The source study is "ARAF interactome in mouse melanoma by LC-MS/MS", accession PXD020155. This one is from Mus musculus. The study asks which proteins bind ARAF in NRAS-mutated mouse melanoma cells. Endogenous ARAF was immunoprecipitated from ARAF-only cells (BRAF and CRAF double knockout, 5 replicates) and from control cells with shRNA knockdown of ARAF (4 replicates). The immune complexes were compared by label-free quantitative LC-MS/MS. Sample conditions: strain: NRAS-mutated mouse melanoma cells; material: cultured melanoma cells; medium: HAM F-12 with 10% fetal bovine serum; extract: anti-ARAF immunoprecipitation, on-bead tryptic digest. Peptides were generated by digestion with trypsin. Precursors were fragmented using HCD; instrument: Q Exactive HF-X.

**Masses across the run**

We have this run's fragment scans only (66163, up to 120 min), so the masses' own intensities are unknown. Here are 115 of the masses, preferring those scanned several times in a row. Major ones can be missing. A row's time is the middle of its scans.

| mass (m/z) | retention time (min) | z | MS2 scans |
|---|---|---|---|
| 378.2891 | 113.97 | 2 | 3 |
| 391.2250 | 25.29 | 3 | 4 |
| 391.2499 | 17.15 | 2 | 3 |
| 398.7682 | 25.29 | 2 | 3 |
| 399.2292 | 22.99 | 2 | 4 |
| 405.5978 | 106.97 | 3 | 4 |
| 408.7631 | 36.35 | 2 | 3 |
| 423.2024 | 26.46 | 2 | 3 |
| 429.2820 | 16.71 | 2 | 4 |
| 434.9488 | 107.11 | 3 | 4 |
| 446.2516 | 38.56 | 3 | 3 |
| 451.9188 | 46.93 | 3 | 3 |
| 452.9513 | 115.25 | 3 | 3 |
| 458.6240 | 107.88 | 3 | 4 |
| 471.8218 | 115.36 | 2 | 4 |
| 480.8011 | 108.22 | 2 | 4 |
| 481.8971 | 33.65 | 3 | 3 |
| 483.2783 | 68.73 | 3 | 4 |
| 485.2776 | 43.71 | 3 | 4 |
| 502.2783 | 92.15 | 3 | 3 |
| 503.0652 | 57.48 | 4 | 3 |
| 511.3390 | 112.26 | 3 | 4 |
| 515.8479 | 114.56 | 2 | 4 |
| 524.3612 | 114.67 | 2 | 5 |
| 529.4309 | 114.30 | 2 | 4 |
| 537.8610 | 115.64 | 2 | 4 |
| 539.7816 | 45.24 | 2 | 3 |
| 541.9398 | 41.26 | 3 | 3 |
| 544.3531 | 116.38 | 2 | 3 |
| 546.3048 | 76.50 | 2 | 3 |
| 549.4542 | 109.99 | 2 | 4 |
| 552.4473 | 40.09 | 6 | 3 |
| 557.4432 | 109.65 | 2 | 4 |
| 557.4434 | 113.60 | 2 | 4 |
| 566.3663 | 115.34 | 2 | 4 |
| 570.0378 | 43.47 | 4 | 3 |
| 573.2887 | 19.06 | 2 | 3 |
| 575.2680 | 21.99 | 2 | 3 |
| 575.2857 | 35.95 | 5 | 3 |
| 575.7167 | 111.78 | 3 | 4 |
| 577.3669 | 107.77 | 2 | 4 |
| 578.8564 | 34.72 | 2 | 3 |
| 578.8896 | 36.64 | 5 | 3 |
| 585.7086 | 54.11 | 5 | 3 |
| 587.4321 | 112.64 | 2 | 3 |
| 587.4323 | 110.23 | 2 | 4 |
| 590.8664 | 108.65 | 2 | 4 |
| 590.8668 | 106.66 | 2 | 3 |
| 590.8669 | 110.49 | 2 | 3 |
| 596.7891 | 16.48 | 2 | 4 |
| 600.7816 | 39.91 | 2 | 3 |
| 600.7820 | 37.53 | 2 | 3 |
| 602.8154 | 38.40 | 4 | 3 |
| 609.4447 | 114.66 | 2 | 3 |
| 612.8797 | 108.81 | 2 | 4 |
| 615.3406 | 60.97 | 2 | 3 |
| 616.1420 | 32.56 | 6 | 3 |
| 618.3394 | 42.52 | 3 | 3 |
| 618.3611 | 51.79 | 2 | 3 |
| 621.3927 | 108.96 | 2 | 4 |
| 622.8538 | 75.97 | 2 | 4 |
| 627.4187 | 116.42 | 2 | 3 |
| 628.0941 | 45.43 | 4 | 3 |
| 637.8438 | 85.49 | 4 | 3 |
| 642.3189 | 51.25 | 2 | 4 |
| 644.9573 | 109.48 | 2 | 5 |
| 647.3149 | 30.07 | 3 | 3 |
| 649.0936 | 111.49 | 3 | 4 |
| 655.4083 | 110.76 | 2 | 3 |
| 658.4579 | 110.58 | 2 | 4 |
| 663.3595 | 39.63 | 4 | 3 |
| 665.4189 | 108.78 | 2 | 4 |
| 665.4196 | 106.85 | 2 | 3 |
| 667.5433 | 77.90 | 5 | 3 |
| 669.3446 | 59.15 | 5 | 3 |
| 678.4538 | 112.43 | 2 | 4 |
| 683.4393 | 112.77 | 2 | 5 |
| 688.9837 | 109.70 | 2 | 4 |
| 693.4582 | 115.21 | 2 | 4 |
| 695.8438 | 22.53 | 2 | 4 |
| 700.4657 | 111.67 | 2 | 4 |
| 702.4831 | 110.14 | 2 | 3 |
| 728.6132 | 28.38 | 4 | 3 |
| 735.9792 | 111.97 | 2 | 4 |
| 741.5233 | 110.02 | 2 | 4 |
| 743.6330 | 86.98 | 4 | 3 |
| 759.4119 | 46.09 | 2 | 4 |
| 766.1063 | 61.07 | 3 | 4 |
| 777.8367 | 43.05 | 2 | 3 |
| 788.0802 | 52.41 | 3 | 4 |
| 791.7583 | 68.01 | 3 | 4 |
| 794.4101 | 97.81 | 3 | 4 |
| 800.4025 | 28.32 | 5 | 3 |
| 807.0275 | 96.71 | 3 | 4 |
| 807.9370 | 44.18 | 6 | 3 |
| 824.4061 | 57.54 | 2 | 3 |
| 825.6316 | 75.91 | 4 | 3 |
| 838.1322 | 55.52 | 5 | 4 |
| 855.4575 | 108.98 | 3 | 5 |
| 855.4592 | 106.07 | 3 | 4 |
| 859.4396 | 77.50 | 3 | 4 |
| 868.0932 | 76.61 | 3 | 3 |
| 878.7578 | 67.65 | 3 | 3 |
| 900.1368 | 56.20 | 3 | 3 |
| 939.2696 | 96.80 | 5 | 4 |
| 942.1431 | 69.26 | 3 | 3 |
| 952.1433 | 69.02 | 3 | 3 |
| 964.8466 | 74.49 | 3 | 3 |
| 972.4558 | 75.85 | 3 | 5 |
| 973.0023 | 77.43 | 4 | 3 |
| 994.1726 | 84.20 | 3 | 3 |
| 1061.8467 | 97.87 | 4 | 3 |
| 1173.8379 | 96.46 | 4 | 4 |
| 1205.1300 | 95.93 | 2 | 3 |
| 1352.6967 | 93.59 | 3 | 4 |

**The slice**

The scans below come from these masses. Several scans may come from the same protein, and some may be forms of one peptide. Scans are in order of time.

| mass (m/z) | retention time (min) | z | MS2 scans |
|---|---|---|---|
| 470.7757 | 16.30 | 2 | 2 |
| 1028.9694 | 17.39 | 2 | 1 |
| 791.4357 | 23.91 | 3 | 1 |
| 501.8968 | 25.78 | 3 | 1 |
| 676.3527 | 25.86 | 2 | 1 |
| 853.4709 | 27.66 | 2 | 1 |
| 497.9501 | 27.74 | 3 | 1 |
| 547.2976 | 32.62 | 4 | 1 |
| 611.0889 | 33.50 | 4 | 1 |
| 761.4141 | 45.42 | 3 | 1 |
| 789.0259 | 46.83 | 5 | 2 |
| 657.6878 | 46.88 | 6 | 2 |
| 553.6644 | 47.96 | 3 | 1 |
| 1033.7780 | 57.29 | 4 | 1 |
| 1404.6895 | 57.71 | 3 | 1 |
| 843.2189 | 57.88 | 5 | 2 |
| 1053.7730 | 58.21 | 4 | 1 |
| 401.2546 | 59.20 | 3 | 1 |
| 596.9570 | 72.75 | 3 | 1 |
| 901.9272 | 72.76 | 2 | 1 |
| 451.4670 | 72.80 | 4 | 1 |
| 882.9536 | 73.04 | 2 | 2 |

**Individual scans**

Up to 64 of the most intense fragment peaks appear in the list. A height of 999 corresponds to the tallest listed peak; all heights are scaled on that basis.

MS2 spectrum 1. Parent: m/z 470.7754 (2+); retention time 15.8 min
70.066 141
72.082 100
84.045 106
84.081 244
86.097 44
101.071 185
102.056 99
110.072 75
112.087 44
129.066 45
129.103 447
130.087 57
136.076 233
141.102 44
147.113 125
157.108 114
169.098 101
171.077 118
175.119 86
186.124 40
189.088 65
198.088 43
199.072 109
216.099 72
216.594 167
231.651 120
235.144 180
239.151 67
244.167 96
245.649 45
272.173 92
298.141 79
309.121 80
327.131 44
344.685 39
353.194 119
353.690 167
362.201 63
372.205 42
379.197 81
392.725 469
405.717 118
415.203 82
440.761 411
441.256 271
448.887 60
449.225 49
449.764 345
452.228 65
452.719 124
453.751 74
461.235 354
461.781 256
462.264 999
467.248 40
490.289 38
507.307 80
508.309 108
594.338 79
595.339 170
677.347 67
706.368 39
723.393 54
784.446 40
Interpretation: VREQRPR, probability 0.35
Annotation:
* 462.264 = prec-NH3²⁺
* 101.071 = imm Q
* 70.066 = imm P
* 157.108 = y_1-H2O
* 84.045 = imm E-H2O
* 72.082 = imm V
* 102.056 = imm E
* 272.173 = y_2
* 175.119 = y_1
* 239.151 = b_2-NH3
* 112.087 = imm R-NH3

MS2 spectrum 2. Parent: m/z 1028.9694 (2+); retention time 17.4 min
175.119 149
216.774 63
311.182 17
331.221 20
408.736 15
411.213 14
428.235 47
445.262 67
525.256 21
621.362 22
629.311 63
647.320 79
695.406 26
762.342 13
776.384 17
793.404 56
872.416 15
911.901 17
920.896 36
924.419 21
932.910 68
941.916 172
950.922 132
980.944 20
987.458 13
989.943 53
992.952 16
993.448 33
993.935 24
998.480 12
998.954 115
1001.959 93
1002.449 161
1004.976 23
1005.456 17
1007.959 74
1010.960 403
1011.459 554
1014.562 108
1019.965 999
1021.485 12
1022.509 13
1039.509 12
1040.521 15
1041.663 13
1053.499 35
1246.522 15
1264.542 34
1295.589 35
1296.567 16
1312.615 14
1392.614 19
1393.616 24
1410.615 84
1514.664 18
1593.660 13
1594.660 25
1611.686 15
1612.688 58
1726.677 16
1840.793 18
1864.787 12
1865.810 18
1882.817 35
Interpretation: GPRPGRGDMEQNDSDNRR, probability 0.99
Annotation:
* 1019.965 = prec-H2O²⁺
* 941.916 = b_17²⁺
* 175.119 = y_1
* 1410.615 = b_13
* 647.320 = y_5
* 932.910 = b_17-H2O²⁺
* 445.262 = y_3
* 629.311 = y_5-H2O
* 1612.688 = b_15
* 793.404 = b_8
* 428.235 = y_3-NH3
* 1882.817 = b_17
* 1053.499 = b_10
* 1295.589 = b_12
* 1264.542 = y_10
* 1594.660 = b_15-H2O
* 1393.616 = b_13-H2O 13C
* 621.362 = b_6
* 331.221 = y_2
* 1392.614 = b_13-H2O
* 1865.810 = b_17-NH3
* 311.182 = b_3
* 776.384 = b_8-NH3
* 1246.522 = y_10-H2O
* 762.342 = y_6
* 1864.787 = b_17-H2O

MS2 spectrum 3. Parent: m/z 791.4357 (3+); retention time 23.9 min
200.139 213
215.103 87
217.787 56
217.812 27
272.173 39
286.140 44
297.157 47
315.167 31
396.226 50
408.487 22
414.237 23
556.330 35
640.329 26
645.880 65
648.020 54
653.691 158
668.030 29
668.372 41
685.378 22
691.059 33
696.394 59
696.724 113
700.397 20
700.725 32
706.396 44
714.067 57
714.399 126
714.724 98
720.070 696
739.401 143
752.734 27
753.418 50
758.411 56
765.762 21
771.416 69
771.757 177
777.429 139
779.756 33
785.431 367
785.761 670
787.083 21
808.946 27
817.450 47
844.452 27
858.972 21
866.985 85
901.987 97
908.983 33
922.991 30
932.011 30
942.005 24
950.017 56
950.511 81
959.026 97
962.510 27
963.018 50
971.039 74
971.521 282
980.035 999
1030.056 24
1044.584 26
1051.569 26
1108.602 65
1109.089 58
Interpretation: VDAKPEVQSQPPRVREQRPR, probability 0.99
Annotation:
* 980.035 = y_16²⁺
* 720.070 = y_18³⁺
* 785.761 = prec-NH3³⁺
* 785.431 = prec-H2O³⁺
* 971.521 = y_16-NH3²⁺
* 200.139 = int. AK
* 739.401 = b_7
* 696.724 = y_17³⁺ 13C
* 215.103 = b_2
* 866.985 = y_14²⁺
* 971.039 = y_16-H2O²⁺
* 645.880 = y_10²⁺
* 696.394 = y_17³⁺
* 758.411 = y_19³⁺
* 753.418 = y_12²⁺
* 396.226 = b_4-H2O
* 817.450 = y_13²⁺
* 286.140 = b_3
* 272.173 = y_2
* 556.330 = y_4
* 908.983 = b_16²⁺
* 315.167 = int. DAK
* 922.991 = y_15-NH3²⁺
* 808.946 = y_13-NH3²⁺
* 844.452 = b_15²⁺
* 640.329 = b_6
* 414.237 = b_4
* 685.378 = y_5

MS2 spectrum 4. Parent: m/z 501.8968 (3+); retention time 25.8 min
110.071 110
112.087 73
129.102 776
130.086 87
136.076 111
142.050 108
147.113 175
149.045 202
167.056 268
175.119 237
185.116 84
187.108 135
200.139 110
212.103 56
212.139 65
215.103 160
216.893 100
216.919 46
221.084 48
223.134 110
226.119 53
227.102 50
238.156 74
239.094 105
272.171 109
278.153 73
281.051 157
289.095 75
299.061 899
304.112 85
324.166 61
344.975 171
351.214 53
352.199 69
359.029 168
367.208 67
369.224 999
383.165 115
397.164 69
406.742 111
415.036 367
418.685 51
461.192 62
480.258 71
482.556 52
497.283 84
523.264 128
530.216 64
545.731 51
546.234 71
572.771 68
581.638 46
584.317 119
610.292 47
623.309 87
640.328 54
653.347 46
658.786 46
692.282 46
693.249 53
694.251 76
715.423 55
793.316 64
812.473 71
Compared with scan 3, the neutral mass is about 868.62 Da lighter. The peaks in common include scan 3's b_2 and y_2. Shifted by that mass, divided by the ion's charge: that scan's y_16²⁺ to 545.731 (y_9²⁺ here).
Interpretation: VDAKPEVQSQPPR with an iron(III) ion in place of three protons (+52.911 Da); the site is not settled, probability 0.90
Annotation:
* 369.224 = y_3
* 175.119 = y_1
* 215.103 = b_2
* 187.108 = a_2
* 584.317 = y_5
* 272.171 = y_2
* 497.283 = y_4
* 185.116 = y_3²⁺
* 112.087 = imm R-NH3
* 480.258 = y_4-NH3
* 352.199 = y_3-NH3
* 693.249 = b_6
* 351.214 = y_3-H2O
* 545.731 = y_9²⁺

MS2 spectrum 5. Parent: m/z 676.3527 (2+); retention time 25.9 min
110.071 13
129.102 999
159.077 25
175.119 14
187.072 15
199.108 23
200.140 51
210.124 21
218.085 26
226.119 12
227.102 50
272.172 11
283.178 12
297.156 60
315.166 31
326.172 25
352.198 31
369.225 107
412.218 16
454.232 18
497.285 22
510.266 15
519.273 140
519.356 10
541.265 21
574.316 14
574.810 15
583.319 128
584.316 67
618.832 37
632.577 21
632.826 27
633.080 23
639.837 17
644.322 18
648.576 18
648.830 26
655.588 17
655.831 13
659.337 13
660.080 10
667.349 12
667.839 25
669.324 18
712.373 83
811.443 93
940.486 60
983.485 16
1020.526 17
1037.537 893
Relative to scan 4, this peptide measures about 151.98 Da lighter. Recurring here: that scan's y_1, y_2, y_3, y_4 and y_5. Moved by the same mass: that scan's b_6 to 541.265 (b_5 here).
Interpretation: DAKPEVQSQPPR, probability 0.99
Annotation:
* 1037.537 = y_9
* 519.273 = y_9²⁺
* 583.319 = y_10²⁺
* 369.225 = y_3
* 811.443 = y_7
* 712.373 = y_6
* 584.316 = y_5
* 940.486 = y_8
* 297.156 = b_3-H2O
* 200.140 = int. AK
* 227.102 = int. PE
* 618.832 = y_11²⁺
* 315.166 = b_3
* 352.198 = y_3-NH3
* 159.077 = a_2
* 326.172 = int. PEV
* 667.839 = prec-NH3²⁺
* 199.108 = int. PE-CO
* 497.285 = y_4
* 541.265 = b_5
* 669.324 = int. PEVQSQ
* 454.232 = int. PEVQ
* 983.485 = b_9
* 412.218 = b_4
* 574.810 = y_10-NH3²⁺
* 510.266 = y_9-H2O²⁺
* 187.072 = b_2
* 574.316 = y_10-H2O²⁺
* 175.119 = y_1
* 226.119 = int. QP
* 667.349 = prec-H2O²⁺
* 272.172 = y_2

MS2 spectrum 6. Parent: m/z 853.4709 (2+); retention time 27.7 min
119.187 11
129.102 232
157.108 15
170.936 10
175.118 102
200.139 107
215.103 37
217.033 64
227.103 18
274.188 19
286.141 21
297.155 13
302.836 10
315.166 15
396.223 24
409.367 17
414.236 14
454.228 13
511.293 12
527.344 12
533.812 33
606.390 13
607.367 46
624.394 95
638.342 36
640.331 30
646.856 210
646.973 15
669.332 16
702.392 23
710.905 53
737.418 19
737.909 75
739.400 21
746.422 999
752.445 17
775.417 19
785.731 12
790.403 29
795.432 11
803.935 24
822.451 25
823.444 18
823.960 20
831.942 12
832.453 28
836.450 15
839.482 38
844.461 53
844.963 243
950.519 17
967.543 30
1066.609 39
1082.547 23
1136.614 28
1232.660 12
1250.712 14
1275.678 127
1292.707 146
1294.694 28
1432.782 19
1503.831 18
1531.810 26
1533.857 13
Compared with scan 3, this peptide measures about 666.36 Da lighter. Shared peaks include scan 3's b_2, b_3, b_4, b_6 and b_7. Moved by the same mass, divided by the ion's charge: that scan's y_14²⁺ to 533.812 (y_9²⁺ here), y_16²⁺ to 646.856 (y_11²⁺ here).
Interpretation: VDAKPEVQSQPPRVR, probability 0.99
Annotation:
* 746.422 = y_13²⁺
* 844.963 = prec-NH3²⁺
* 646.856 = y_11²⁺
* 1292.707 = y_11
* 1275.678 = y_11-NH3
* 200.139 = int. AK
* 175.118 = y_1
* 624.394 = y_5
* 737.909 = y_13-NH3²⁺
* 844.461 = prec-H2O²⁺
* 710.905 = y_12²⁺
* 607.367 = y_5-NH3
* 1066.609 = y_9
* 839.482 = y_7
* 215.103 = b_2
* 638.342 = y_11-NH3²⁺
* 533.812 = y_9²⁺
* 640.331 = b_6
* 967.543 = y_8
* 1531.810 = b_14
* 822.451 = y_7-NH3
* 396.223 = b_4-H2O
* 803.935 = y_14²⁺
* 1082.547 = b_10
* 702.392 = y_12-NH3²⁺
* 739.400 = b_7
* 286.141 = b_3
* 274.188 = y_2
* 737.418 = y_13-H2O²⁺
* 1503.831 = a_14
* 227.103 = int. PE
* 752.445 = y_6
* 950.519 = y_8-NH3
* 157.108 = y_1-H2O
* 315.166 = int. DAK
* 414.236 = b_4
* 454.228 = int. PEVQ
* 527.344 = y_4
* 511.293 = b_5
* 795.432 = y_14-NH3²⁺

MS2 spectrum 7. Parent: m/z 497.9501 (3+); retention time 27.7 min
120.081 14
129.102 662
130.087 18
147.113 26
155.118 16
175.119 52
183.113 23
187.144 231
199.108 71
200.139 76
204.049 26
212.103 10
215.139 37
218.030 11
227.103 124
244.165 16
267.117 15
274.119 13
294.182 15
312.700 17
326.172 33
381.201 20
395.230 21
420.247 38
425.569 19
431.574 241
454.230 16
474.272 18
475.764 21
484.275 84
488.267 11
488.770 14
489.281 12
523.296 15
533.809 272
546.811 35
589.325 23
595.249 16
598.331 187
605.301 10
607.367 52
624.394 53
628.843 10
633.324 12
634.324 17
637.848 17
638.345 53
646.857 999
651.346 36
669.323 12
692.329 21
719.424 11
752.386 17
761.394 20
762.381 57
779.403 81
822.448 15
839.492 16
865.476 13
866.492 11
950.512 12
Compared with scan 6, this peptide measures about 214.10 Da lighter. Shared peaks include that scan's y_1, y_5, y_7, y_9²⁺ and y_11²⁺. Shifted by that mass: that scan's b_4 to 200.139 (b_2 here).
Interpretation: AKPEVQSQPPRVR, probability 0.99
Annotation:
* 646.857 = y_11²⁺
* 533.809 = y_9²⁺
* 431.574 = y_11³⁺
* 598.331 = y_10²⁺
* 227.103 = int. PE
* 484.275 = y_8²⁺
* 200.139 = b_2
* 199.108 = int. PE-CO
* 638.345 = y_11-NH3²⁺
* 624.394 = y_5
* 175.119 = y_1
* 607.367 = y_5-NH3
* 420.247 = y_7²⁺
* 326.172 = int. PEV
* 183.113 = b_2-NH3
* 589.325 = y_10-H2O²⁺
* 475.764 = y_8-NH3²⁺
* 474.272 = y_12³⁺
* 637.848 = y_11-H2O²⁺
* 312.700 = y_5²⁺
* 839.492 = y_7
* 454.230 = int. PEVQ
* 669.323 = int. PEVQSQ
* 950.512 = y_8-NH3

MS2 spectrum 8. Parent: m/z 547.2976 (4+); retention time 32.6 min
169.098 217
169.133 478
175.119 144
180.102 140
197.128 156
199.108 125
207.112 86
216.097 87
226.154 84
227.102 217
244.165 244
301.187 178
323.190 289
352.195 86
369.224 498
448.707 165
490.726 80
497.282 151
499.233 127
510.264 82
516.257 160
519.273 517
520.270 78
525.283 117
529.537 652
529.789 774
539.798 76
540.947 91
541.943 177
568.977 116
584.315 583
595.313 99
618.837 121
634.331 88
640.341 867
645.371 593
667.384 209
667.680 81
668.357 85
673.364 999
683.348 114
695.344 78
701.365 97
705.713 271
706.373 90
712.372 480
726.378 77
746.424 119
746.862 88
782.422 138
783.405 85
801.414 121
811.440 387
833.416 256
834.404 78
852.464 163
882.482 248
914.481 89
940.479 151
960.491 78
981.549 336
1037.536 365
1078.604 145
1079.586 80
Relative to scan 5, this peptide measures about 834.47 Da heavier. The peaks in common include scan 5's y_4, y_5, y_6, y_7, y_8, y_9, y_9²⁺ and y_11²⁺.
Interpretation: APVSQPRVDAKPEVQSQPPR, probability 0.99
Annotation:
* 673.364 = y_18³⁺
* 640.341 = y_17³⁺
* 529.789 = y_19⁴⁺ 13C
* 529.537 = y_19⁴⁺
* 584.315 = y_5
* 519.273 = y_9²⁺
* 369.224 = y_3
* 712.372 = y_6
* 169.133 = int. PV-CO
* 811.440 = y_7
* 1037.536 = y_9
* 705.713 = y_19³⁺
* 169.098 = b_2
* 227.102 = int. PE
* 667.384 = int. PRVDAK
* 852.464 = y_15²⁺
* 197.128 = int. PV
* 497.282 = y_4
* 940.479 = y_8
* 175.119 = y_1
* 199.108 = int. PE-CO
* 618.837 = y_11²⁺
* 216.097 = int. SQ
* 352.195 = y_3-NH3
* 226.154 = int. KP
* 510.264 = y_9-H2O²⁺
* 695.344 = y_6-NH3

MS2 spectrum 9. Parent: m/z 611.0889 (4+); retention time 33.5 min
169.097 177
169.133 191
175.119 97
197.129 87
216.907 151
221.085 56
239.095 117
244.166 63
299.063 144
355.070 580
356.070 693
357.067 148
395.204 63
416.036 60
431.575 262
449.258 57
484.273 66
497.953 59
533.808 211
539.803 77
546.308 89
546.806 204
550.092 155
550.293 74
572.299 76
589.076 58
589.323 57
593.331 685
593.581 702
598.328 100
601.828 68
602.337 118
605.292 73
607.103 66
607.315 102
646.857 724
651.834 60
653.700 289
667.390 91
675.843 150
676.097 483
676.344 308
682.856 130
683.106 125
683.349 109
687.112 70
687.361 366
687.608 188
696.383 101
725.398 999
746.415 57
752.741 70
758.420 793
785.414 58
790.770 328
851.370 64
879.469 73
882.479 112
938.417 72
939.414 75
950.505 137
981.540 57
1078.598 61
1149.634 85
Relative to scan 8, the neutral mass is about 255.17 Da heavier. The peaks in common include that scan's b_2 and y_1. Shifted by that mass, divided by the ion's charge: scan 8's y_9²⁺ to 646.857 (y_11²⁺ here), y_11²⁺ to 746.415 (y_13²⁺ here), y_17³⁺ to 725.398 (y_19³⁺ here), y_18³⁺ to 758.420 (y_20³⁺ here), y_19³⁺ to 790.770 (y_21³⁺ here).
Interpretation: APVSQPRVDAKPEVQSQPPRVR, probability 0.98
Annotation:
* 725.398 = y_19³⁺
* 758.420 = y_20³⁺
* 646.857 = y_11²⁺
* 593.581 = y_21⁴⁺ 13C
* 593.331 = y_21⁴⁺
* 790.770 = y_21³⁺
* 653.700 = y_17³⁺
* 431.575 = y_11³⁺
* 533.808 = y_9²⁺
* 169.097 = b_2
* 950.505 = b_9
* 696.383 = y_18³⁺
* 598.328 = y_10²⁺
* 175.119 = y_1
* 667.390 = int. PRVDAK
* 1149.634 = b_11
* 484.273 = y_8²⁺
* 1078.598 = y_19-H2O²⁺
* 497.953 = y_13³⁺
* 589.323 = y_10-H2O²⁺
* 746.415 = y_13²⁺

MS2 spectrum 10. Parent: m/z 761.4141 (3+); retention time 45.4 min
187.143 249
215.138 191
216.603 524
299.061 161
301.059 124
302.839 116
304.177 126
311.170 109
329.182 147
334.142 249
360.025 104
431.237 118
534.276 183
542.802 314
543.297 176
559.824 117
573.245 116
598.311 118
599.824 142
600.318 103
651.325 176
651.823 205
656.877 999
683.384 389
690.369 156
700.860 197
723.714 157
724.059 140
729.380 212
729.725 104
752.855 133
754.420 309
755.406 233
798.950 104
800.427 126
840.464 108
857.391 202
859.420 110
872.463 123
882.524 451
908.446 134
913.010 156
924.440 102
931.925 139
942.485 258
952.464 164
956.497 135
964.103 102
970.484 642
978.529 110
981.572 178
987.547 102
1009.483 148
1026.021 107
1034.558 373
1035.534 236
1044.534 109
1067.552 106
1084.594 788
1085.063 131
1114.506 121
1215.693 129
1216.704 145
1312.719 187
Interpretation: PPSGTVSSSGIPPHVKAPVSQPR, probability 0.90
Annotation:
* 656.877 = y_12²⁺
* 970.484 = b_11
* 882.524 = y_8
* 683.384 = y_6
* 754.420 = y_7
* 942.485 = a_11
* 755.406 = prec-H2O³⁺
* 651.823 = b_14²⁺ 13C
* 857.391 = b_10
* 700.860 = b_15²⁺
* 981.572 = y_9
* 651.325 = b_14²⁺
* 952.464 = b_11-H2O
* 913.010 = y_18-H2O²⁺
* 1216.704 = y_11 13C
* 1215.693 = y_11
* 800.427 = b_17²⁺
* 431.237 = int. PPHV
* 559.824 = y_10²⁺

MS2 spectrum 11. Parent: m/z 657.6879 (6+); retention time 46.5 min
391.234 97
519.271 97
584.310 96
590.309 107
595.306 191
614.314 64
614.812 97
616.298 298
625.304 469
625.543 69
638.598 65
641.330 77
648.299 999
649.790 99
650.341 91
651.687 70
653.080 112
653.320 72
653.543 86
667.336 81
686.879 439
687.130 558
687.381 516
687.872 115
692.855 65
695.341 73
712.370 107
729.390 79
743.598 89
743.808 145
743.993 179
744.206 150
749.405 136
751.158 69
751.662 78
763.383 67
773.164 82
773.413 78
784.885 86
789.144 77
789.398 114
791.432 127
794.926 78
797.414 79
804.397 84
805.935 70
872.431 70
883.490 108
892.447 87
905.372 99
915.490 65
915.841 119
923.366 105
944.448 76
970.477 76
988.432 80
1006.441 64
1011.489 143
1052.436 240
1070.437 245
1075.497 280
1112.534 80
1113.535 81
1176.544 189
Compared with scan 8, the neutral mass is about 1754.92 Da heavier. The peaks in common include that scan's y_5, y_6 and y_9²⁺.
Interpretation: NLPPSGTVSSSGIPPHVKAPVSQPRVDAKPEVQSQPPR, probability 0.60
Annotation:
* 712.370 = y_6
* 519.271 = y_9²⁺
* 584.310 = y_5
* 667.336 = b_7
* 729.390 = y_20³⁺
* 794.926 = y_14-H2O²⁺
* 695.341 = y_6-NH3
* 915.490 = y_25³⁺
Probably co-isolated: HTM[Oxidation]MFSATFPK [z=2] - y_3 391.234, y_7 797.414, b_8 923.366, b_9 1070.437

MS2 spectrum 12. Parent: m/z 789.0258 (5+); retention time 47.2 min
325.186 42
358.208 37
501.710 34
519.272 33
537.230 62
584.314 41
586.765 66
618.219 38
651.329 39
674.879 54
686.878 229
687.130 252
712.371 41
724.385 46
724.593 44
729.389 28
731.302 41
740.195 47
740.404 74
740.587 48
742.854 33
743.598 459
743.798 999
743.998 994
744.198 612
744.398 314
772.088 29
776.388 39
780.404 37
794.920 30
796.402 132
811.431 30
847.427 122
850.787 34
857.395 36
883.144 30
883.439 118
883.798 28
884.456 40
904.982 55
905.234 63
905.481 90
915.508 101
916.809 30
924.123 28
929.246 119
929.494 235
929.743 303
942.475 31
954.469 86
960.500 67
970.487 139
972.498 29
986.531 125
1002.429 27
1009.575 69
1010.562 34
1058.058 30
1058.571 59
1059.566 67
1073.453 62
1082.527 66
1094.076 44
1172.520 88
Against scan 8, the neutral mass is about 1754.93 Da heavier. Recurring here: scan 8's y_5, y_6, y_7 and y_9²⁺.
Interpretation: NLPPSGTVSSSGIPPHVKAPVSQPRVDAKPEVQSQPPR, probability 0.90
Annotation:
* 743.798 = y_36⁵⁺ 13C
* 743.998 = y_36⁵⁺ 13C2
* 744.198 = y_36⁵⁺ 13C3
* 743.598 = y_36⁵⁺
* 915.508 = y_25³⁺
* 905.481 = b_19-NH3²⁺
* 904.982 = b_19-H2O²⁺
* 325.186 = b_3
* 712.371 = y_6
* 584.314 = y_5
* 850.787 = y_23³⁺
* 519.272 = y_9²⁺
* 794.920 = y_14-H2O²⁺
* 883.144 = y_24³⁺
* 1058.058 = y_19²⁺
* 811.431 = y_7
* 772.088 = y_21³⁺
* 729.389 = y_20³⁺

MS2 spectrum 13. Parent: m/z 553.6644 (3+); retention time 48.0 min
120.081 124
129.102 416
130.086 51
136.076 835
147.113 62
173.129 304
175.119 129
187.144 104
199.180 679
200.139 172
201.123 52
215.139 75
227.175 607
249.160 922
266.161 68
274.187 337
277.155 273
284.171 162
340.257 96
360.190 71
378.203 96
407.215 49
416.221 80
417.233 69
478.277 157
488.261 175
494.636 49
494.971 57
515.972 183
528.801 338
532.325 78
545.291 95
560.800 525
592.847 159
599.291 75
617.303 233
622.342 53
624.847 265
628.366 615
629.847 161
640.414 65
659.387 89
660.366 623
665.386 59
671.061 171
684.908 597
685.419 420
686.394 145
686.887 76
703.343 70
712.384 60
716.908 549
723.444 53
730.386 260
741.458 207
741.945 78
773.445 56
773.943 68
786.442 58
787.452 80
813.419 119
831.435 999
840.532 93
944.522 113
Interpretation: ILIAKPIM[Oxidation]FRGEVR, probability 0.99
Annotation:
* 199.180 = a_2
* 660.366 = y_11²⁺
* 628.366 = y_11-CH4SO²⁺
* 227.175 = b_2
* 684.908 = y_12-CH4SO²⁺
* 716.908 = y_12²⁺
* 560.800 = y_9²⁺
* 528.801 = y_9-CH4SO²⁺
* 274.187 = y_2
* 624.847 = y_10²⁺
* 515.972 = y_13³⁺
* 592.847 = y_10-CH4SO²⁺
* 478.277 = y_12³⁺
* 175.119 = y_1
* 120.081 = imm F
* 340.257 = b_3
* 773.943 = y_13²⁺ 13C
* 773.445 = y_13²⁺
Probably co-isolated: YLTLEGFHK [z=2] - y_1 147.113, b_2 277.155, y_2 284.171, b_3 378.203, y_4 488.261, y_5 617.303, y_6 730.386, y_7 831.435, y_8 944.522

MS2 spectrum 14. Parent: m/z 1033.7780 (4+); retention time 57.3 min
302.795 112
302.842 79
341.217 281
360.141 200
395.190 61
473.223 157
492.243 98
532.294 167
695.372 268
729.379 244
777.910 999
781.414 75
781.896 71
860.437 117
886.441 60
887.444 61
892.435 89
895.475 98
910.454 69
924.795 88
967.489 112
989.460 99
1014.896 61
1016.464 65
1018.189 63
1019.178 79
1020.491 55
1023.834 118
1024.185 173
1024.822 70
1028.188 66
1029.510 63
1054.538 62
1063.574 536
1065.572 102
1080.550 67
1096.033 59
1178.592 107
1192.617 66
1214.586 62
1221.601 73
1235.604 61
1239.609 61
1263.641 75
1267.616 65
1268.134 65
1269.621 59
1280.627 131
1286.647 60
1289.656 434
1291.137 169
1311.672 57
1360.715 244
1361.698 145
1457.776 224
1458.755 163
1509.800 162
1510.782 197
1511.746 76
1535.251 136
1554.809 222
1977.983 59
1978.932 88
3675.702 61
Interpretation: TEELKPQVEEKHLEELEEKSATPPPAEPASLPQEPPK, probability 0.90
Annotation:
* 777.910 = y_15²⁺
* 1063.574 = y_10
* 1289.656 = b_22²⁺
* 341.217 = y_3
* 695.372 = y_6
* 1360.715 = y_13
* 729.379 = y_14²⁺
* 1457.776 = y_14
* 1554.809 = y_15
* 360.141 = b_3
* 532.294 = y_10²⁺
* 473.223 = b_4
* 1535.251 = b_27²⁺
* 1280.627 = b_22-H2O²⁺
* 1023.834 = b_27³⁺
* 492.243 = int. PPPAE
* 895.475 = y_8
* 892.435 = b_23³⁺
* 924.795 = b_24³⁺
* 781.414 = b_13²⁺
* 1263.641 = y_12
* 1221.601 = y_23²⁺
* 910.454 = b_15²⁺
* 1192.617 = y_11
* 1029.510 = prec-NH3⁴⁺
* 1054.538 = b_9
* 395.190 = int. PPAE
* 1096.033 = b_18²⁺
* 1311.672 = b_11

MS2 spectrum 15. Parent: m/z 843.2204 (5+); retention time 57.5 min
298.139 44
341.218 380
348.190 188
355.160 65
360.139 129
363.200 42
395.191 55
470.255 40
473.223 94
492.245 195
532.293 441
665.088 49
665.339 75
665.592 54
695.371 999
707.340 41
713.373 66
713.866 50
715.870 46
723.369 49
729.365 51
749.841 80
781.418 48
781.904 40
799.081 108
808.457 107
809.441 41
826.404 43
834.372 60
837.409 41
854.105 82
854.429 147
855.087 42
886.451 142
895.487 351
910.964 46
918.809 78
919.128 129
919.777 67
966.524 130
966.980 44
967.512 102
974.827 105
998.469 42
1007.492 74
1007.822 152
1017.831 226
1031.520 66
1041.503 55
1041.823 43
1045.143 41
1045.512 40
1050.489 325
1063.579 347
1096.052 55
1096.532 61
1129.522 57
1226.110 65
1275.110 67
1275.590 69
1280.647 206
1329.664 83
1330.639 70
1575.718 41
Relative to scan 14, this peptide measures about 79.98 Da heavier. Shared peaks include scan 14's b_4, b_13²⁺, b_18²⁺, y_3, y_6, y_8, y_10 and y_10²⁺.
Interpretation: TEELKPQVEEKHLEELEEKSAT[Phospho]PPPAEPASLPQEPPK, probability 0.55 or TEELKPQVEEKHLEELEEKS[Phospho]ATPPPAEPASLPQEPPK, probability 0.30
Annotation (best match):
* 695.371 = y_6
* 532.293 = y_10²⁺
* 341.218 = y_3
* 895.487 = y_8
* 1063.579 = y_10
* 1280.647 = b_22-H3PO4²⁺
* 492.245 = int. PPPAE
* 348.190 = y_6²⁺
* 1007.822 = b_26³⁺ 13C
* 966.524 = y_9
* 360.139 = b_3
* 808.457 = y_7
* 473.223 = b_4
* 1007.492 = b_26³⁺
* 1031.520 = b_17²⁺
* 355.160 = int. PQE
* 1096.532 = y_29³⁺
* 395.191 = int. PPAE
* 1096.052 = b_18²⁺
* 781.418 = b_13²⁺
* 715.870 = b_12-H2O²⁺
* 298.139 = int. PAE
* 363.200 = int. PPPA
* 470.255 = y_4

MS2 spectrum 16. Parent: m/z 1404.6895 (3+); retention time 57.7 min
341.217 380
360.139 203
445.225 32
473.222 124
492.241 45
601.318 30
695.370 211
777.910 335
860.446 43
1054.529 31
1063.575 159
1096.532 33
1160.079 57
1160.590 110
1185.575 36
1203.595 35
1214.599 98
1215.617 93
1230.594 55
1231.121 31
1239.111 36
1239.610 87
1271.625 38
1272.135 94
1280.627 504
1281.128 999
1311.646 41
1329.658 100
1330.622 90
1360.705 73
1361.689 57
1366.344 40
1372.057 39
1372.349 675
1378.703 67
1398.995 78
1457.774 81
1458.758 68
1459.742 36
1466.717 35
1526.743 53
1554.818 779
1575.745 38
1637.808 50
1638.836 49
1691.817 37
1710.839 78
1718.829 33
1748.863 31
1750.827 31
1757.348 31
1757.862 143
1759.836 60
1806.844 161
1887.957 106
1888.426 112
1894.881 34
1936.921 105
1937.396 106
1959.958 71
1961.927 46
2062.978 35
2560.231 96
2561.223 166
Relative to scan 14, the neutral mass is about 79.96 Da heavier. Recurring here: that scan's b_9, y_3, y_6, y_10, y_13, y_14, y_15 and y_15²⁺.
Interpretation: TEELKPQVEEKHLEELEEKSAT[Phospho]PPPAEPASLPQEPPK, probability 0.75 or TEELKPQVEEKHLEELEEKS[Phospho]ATPPPAEPASLPQEPPK, probability 0.10
Annotation (best match):
* 1281.128 = b_22-H3PO4²⁺ 13C
* 1554.818 = y_15
* 1280.627 = b_22-H3PO4²⁺
* 341.217 = y_3
* 777.910 = y_15²⁺
* 695.370 = y_6
* 360.139 = b_3
* 2561.223 = b_22-H3PO4 13C
* 1806.844 = y_17
* 1063.575 = y_10
* 1757.862 = y_31²⁺
* 473.222 = b_4
* 1160.590 = b_19²⁺ 13C
* 2560.231 = b_22-H3PO4
* 1239.610 = b_21²⁺ 13C
* 1457.774 = y_14
* 1398.995 = prec-NH3³⁺
* 1360.705 = y_13
* 1160.079 = b_19²⁺
* 1230.594 = b_21-NH3²⁺
* 492.241 = int. PPPAE
* 1239.111 = b_21²⁺
* 1466.717 = b_25-NH3²⁺
* 1203.595 = b_20²⁺
* 1718.829 = y_16-NH3
* 445.225 = a_4
* 1750.827 = b_31-NH3²⁺
* 1054.529 = b_9
* 1748.863 = y_31-H2O²⁺
* 601.318 = b_5

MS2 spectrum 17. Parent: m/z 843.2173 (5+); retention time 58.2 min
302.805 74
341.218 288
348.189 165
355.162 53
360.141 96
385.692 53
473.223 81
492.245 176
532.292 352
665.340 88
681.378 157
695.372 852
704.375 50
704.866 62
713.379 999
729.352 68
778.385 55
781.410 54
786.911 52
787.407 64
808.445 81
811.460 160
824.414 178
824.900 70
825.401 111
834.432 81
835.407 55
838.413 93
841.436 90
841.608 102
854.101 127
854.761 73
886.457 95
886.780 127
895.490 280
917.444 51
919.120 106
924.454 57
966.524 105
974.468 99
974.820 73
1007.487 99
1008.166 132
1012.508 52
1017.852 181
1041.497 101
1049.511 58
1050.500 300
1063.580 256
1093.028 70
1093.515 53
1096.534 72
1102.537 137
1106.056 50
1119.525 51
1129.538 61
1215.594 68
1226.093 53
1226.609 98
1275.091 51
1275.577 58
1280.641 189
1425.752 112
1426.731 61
Against scan 14, the neutral mass is about 79.97 Da heavier. The peaks in common include that scan's b_3, b_4, b_13²⁺, y_3, y_6, y_8, y_10 and y_10²⁺. Moved by the same mass, divided by the ion's charge: that scan's b_27³⁺ to 1050.500.
Interpretation: TEELKPQVEEKHLEELEEKSAT[Phospho]PPPAEPASLPQEPPK, probability 0.50 or TEELKPQVEEKHLEELEEKS[Phospho]ATPPPAEPASLPQEPPK, probability 0.30
Annotation (best match):
* 695.372 = y_6
* 532.292 = y_10²⁺
* 1050.500 = b_27³⁺
* 341.218 = y_3
* 895.490 = y_8
* 1063.580 = y_10
* 1280.641 = b_22-H3PO4²⁺
* 492.245 = int. PPPAE
* 348.189 = y_6²⁺
* 966.524 = y_9
* 1007.487 = b_26³⁺
* 360.141 = b_3
* 473.223 = b_4
* 808.445 = y_7
* 1096.534 = y_29³⁺
* 1129.538 = y_30³⁺
* 781.410 = b_13²⁺
* 355.162 = int. PQE

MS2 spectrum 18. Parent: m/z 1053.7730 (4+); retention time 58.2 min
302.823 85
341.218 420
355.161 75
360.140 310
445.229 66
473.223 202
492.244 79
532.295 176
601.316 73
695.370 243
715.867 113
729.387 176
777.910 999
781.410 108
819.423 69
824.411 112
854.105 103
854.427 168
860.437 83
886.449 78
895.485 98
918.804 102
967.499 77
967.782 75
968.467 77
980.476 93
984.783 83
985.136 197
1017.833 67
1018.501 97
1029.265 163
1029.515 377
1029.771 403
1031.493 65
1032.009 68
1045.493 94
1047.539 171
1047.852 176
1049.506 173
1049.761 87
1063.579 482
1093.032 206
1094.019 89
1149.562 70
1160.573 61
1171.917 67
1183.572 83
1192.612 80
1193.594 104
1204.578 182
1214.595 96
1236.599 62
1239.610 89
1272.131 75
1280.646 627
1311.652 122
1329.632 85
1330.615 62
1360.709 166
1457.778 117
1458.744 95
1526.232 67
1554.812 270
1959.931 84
Interpretation: TEELKPQVEEKHLEELEEKS[Phospho]ATPPPAEPASLPQEPPK, probability 0.40 or TEELKPQVEEKHLEELEEKSAT[Phospho]PPPAEPASLPQEPPK, probability 0.25
Annotation (best match):
* 777.910 = y_15²⁺
* 1280.646 = b_22-H3PO4²⁺
* 1063.579 = y_10
* 341.218 = y_3
* 1029.771 = prec-H3PO4⁴⁺ 13C2
* 1029.515 = prec-H3PO4⁴⁺ 13C
* 360.140 = b_3
* 1554.812 = y_15
* 695.370 = y_6
* 473.223 = b_4
* 1204.578 = y_32³⁺
* 532.295 = y_10²⁺
* 729.387 = y_14²⁺
* 1049.506 = prec-NH3⁴⁺
* 1360.709 = y_13
* 1029.265 = prec-H3PO4⁴⁺
* 1457.778 = y_14
* 715.867 = b_12-H2O²⁺
* 781.410 = b_13²⁺
* 895.485 = y_8
* 1049.761 = prec-NH3⁴⁺ 13C
* 1329.632 = b_22²⁺
* 1183.572 = b_10
* 1192.612 = y_11
* 492.244 = int. PPPAE
* 355.161 = int. PQE
* 601.316 = b_5
* 819.423 = y_16-H2O²⁺
* 1526.232 = b_27-H3PO4²⁺
* 445.229 = a_4

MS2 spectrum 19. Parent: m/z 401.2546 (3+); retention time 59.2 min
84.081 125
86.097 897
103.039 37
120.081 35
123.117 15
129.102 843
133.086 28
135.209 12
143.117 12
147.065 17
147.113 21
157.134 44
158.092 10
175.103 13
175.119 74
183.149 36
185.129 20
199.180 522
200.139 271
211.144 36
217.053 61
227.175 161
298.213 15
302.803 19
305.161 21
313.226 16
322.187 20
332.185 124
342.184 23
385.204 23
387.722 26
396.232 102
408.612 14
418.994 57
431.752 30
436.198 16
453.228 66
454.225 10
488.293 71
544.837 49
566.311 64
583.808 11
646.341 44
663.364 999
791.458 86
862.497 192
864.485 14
Relative to scan 13, the neutral mass is about 457.23 Da lighter. The peaks in common include scan 13's b_2 and y_1. Moved by the same mass, divided by the ion's charge: that scan's y_9²⁺ to 332.185 (y_5²⁺ here), y_10²⁺ to 396.232 (y_6²⁺ here), y_11²⁺ to 431.752 (y_7²⁺ here), y_12²⁺ to 488.293 (y_8²⁺ here), y_13²⁺ to 544.837 (y_9²⁺ here).
Interpretation: ILIAKPIMFR, probability 0.99
Annotation:
* 663.364 = y_5
* 86.097 = imm L/I
* 199.180 = a_2
* 200.139 = int. AK
* 862.497 = y_7
* 227.175 = b_2
* 84.081 = imm K-NH3
* 332.185 = y_5²⁺
* 396.232 = y_6²⁺
* 791.458 = y_6
* 175.119 = y_1
* 488.293 = y_8²⁺
* 453.228 = y_3
* 566.311 = y_4
* 544.837 = y_9²⁺
* 157.134 = int. IA-CO
* 646.341 = y_5-NH3
* 183.149 = int. PI-CO
* 211.144 = int. PI
* 120.081 = imm F
* 431.752 = y_7²⁺
* 387.722 = y_6-NH3²⁺
* 342.184 = int. PIM
* 305.161 = y_2-NH3
* 322.187 = y_2
* 185.129 = int. IA
* 313.226 = int. IAK
* 436.198 = y_3-NH3
* 298.213 = int. LIA
* 158.092 = y_1-NH3

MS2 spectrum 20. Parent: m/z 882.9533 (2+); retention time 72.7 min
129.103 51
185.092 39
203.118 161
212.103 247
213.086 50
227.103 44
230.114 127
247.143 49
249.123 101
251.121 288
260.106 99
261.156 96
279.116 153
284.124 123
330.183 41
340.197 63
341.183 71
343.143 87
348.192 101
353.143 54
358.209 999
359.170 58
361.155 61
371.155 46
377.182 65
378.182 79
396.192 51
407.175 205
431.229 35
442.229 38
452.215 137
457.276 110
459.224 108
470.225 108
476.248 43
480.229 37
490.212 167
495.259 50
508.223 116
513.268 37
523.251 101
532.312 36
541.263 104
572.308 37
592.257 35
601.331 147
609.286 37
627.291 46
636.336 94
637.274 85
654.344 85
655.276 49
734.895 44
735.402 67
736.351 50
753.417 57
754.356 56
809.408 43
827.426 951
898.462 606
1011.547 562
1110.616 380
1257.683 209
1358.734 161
Interpretation: FMQTFVLAPEGSVPNK, probability 0.99
Annotation:
* 358.209 = y_3
* 827.426 = y_8
* 898.462 = y_9
* 1011.547 = y_10
* 1110.616 = y_11
* 251.121 = a_2
* 212.103 = int. PN
* 1257.683 = y_12
* 407.175 = b_3
* 490.212 = b_4-H2O
* 1358.734 = y_13
* 279.116 = b_2
* 601.331 = y_6
* 230.114 = int. QT
* 284.124 = int. PEG
* 508.223 = b_4
* 457.276 = y_4
* 470.225 = int. PEGSV
* 348.192 = int. TFV
* 249.123 = int. TF
* 260.106 = int. MQ
* 261.156 = y_2
* 343.143 = int. MQT-H2O
* 341.183 = y_3-NH3
* 735.402 = y_14-H2O²⁺ 13C
* 377.182 = int. QTF
* 340.197 = y_3-H2O
* 361.155 = int. MQT
* 359.170 = int. QTF-H2O
* 754.356 = b_6
* 129.103 = y_1-H2O
* 736.351 = b_6-H2O
* 247.143 = int. FV
* 371.155 = int. PEGS
* 734.895 = y_14-H2O²⁺
* 227.103 = int. PE
* 476.248 = int. QTFV
* 330.183 = int. TFV-H2O
* 480.229 = a_4

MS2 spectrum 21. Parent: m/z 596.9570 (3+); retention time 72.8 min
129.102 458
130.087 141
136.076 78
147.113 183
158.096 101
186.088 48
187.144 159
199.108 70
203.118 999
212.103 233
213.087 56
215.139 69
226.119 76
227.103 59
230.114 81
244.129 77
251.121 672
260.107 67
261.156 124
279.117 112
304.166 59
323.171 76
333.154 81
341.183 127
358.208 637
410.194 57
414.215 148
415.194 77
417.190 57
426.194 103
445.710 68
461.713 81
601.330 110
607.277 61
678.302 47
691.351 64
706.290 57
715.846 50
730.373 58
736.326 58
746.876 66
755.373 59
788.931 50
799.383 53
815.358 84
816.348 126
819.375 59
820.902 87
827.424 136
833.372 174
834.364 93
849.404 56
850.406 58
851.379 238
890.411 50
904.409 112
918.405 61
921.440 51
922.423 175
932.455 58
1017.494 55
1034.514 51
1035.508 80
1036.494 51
Compared with scan 20, the neutral mass is about 23.96 Da heavier. The peaks in common include that scan's b_2, y_2, y_3 and y_6. Shifted by that mass: scan 20's y_8 to 851.379, y_9 to 922.423, y_10 to 1035.508.
Interpretation: FMQTFVLAPEGSVPNK, carrying an aluminium ion in place of three protons (+23.958 Da) at an undetermined site, probability 0.90
Annotation:
* 251.121 = a_2
* 358.208 = y_3
* 129.102 = y_1-H2O
* 851.379 = y_8
* 212.103 = int. PN
* 147.113 = y_1
* 922.423 = y_9
* 833.372 = y_8-H2O
* 130.087 = y_1-NH3
* 341.183 = y_3-NH3
* 261.156 = y_2
* 904.409 = y_9-H2O
* 279.117 = b_2
* 601.330 = y_6
* 426.194 = y_8²⁺
* 834.364 = y_8-NH3
* 230.114 = int. QT
* 461.713 = y_9²⁺
* 1035.508 = y_10
* 244.129 = y_2-NH3
* 260.107 = int. MQ
* 746.876 = y_14-H2O²⁺
* 736.326 = y_7-H2O
* 850.406 = b_7-NH3
* 417.190 = y_8-H2O²⁺
* 1017.494 = y_10-H2O

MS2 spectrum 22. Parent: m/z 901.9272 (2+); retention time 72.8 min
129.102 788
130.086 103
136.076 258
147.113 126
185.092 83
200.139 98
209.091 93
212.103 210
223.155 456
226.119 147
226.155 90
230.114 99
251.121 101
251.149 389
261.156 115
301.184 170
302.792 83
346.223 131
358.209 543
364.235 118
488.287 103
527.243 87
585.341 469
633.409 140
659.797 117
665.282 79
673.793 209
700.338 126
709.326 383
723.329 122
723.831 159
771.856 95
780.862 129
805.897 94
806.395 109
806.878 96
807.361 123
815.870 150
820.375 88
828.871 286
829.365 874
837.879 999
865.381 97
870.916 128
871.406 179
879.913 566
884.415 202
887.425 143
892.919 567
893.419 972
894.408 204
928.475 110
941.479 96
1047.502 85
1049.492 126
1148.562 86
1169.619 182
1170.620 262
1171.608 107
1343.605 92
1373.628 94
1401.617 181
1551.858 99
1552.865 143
Interpretation: FMQTFVLAPEGSVPNK + a calcium ion in place of two protons (+37.947 Da) (site open), probability 0.40
Annotation:
* 893.419 = prec-NH3²⁺
* 129.102 = y_1-H2O
* 892.919 = prec-H2O²⁺
* 358.209 = y_3
* 147.113 = y_1
* 1049.492 = y_10
* 261.156 = y_2
* 130.086 = y_1-NH3
* 251.121 = a_2
* 865.381 = y_8
* 1148.562 = y_11

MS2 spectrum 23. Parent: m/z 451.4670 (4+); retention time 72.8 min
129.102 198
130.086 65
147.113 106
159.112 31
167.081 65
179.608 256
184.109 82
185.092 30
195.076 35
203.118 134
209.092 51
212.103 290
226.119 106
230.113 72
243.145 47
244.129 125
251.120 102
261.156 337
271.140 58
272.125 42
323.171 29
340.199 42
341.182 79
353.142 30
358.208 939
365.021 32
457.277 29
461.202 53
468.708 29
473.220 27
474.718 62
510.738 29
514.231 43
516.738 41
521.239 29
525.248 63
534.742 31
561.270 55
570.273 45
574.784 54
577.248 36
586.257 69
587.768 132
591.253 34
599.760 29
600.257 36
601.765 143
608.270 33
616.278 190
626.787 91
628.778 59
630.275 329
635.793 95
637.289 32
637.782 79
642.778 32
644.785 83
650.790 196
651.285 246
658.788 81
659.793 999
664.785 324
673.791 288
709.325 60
Interpretation: FMQTFVLAPEGSVPNK plus a calcium ion in place of two protons (+37.947 Da), site not determined, probability 0.40
Annotation:
* 358.208 = y_3
* 261.156 = y_2
* 179.608 = y_3²⁺
* 129.102 = y_1-H2O
* 244.129 = y_2-NH3
* 147.113 = y_1
* 251.120 = a_2
* 341.182 = y_3-NH3
* 130.086 = y_1-NH3
* 525.248 = y_10²⁺
* 574.784 = y_11²⁺
* 243.145 = y_2-H2O
* 340.199 = y_3-H2O
* 516.738 = y_10-NH3²⁺
* 457.277 = y_4
* 468.708 = y_9²⁺

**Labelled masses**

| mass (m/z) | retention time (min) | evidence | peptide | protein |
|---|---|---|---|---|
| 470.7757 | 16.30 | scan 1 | VREQRPR (only a guess) | G3bp2, if the peptide is right |
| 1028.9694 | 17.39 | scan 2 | GPRPGRGDMEQNDSDNRR | G3bp2 |
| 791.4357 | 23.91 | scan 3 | VDAKPEVQSQPPRVREQRPR | G3bp2 |
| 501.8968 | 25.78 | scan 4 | VDAKPEVQSQPPR with an iron(III) ion in place of three protons (+52.911 Da); the site is not settled | G3bp2 |
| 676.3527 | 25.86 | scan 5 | DAKPEVQSQPPR | G3bp2 |
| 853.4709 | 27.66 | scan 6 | VDAKPEVQSQPPRVR | G3bp2 |
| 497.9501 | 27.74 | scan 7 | AKPEVQSQPPRVR | G3bp2 |
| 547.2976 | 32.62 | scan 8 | APVSQPRVDAKPEVQSQPPR | G3bp2 |
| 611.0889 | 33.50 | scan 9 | APVSQPRVDAKPEVQSQPPRVR | G3bp2 |
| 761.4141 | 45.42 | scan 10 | PPSGTVSSSGIPPHVKAPVSQPR | G3bp2 |
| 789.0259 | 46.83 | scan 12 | NLPPSGTVSSSGIPPHVKAPVSQPRVDAKPEVQSQPPR | G3bp2 |
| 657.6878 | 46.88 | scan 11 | NLPPSGTVSSSGIPPHVKAPVSQPRVDAKPEVQSQPPR (uncertain) | G3bp2, if the peptide is right |
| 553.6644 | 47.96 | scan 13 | ILIAKPIM[Oxidation]FRGEVR | G3bp2 |
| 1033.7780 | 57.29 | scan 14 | TEELKPQVEEKHLEELEEKSATPPPAEPASLPQEPPK | G3bp2 |
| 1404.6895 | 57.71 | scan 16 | TEELKPQVEEKHLEELEEKSAT[Phospho]PPPAEPASLPQEPPK (site uncertain) | G3bp2 |
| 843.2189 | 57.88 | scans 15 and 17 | TEELKPQVEEKHLEELEEKSAT[Phospho]PPPAEPASLPQEPPK (site uncertain) | G3bp2 |
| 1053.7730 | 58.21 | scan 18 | TEELKPQVEEKHLEELEEKS[Phospho]ATPPPAEPASLPQEPPK (only a guess) | G3bp2, if the peptide is right |
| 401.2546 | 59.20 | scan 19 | ILIAKPIMFR | G3bp2 |
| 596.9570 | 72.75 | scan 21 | FMQTFVLAPEGSVPNK and an aluminium ion in place of three protons (+23.958 Da), position not fixed by the fragments | G3bp2 |
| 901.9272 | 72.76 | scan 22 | FMQTFVLAPEGSVPNK with a calcium ion in place of two protons (+37.947 Da); the site is not settled (only a guess) | G3bp2, if the peptide is right |
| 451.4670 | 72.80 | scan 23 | FMQTFVLAPEGSVPNK with a calcium ion in place of two protons (+37.947 Da) (unlocalised) (only a guess) | G3bp2, if the peptide is right |
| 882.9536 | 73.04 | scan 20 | FMQTFVLAPEGSVPNK | G3bp2 |

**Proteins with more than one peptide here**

- Scans 2, 3, 4, 5, 6, 7, 8, 9, 10, 12, 13, 14, 15, 16, 19, 20 and 21: 14 peptides of Ras GTPase-activating protein-binding protein 2 (G3bp2, P97379). These scans cover residues 108-123, 206-242, 253-297, 306-323 and 388-401 of its 482 residues. Scans 1, 11, 17, 18, 22 and 23 may belong here too.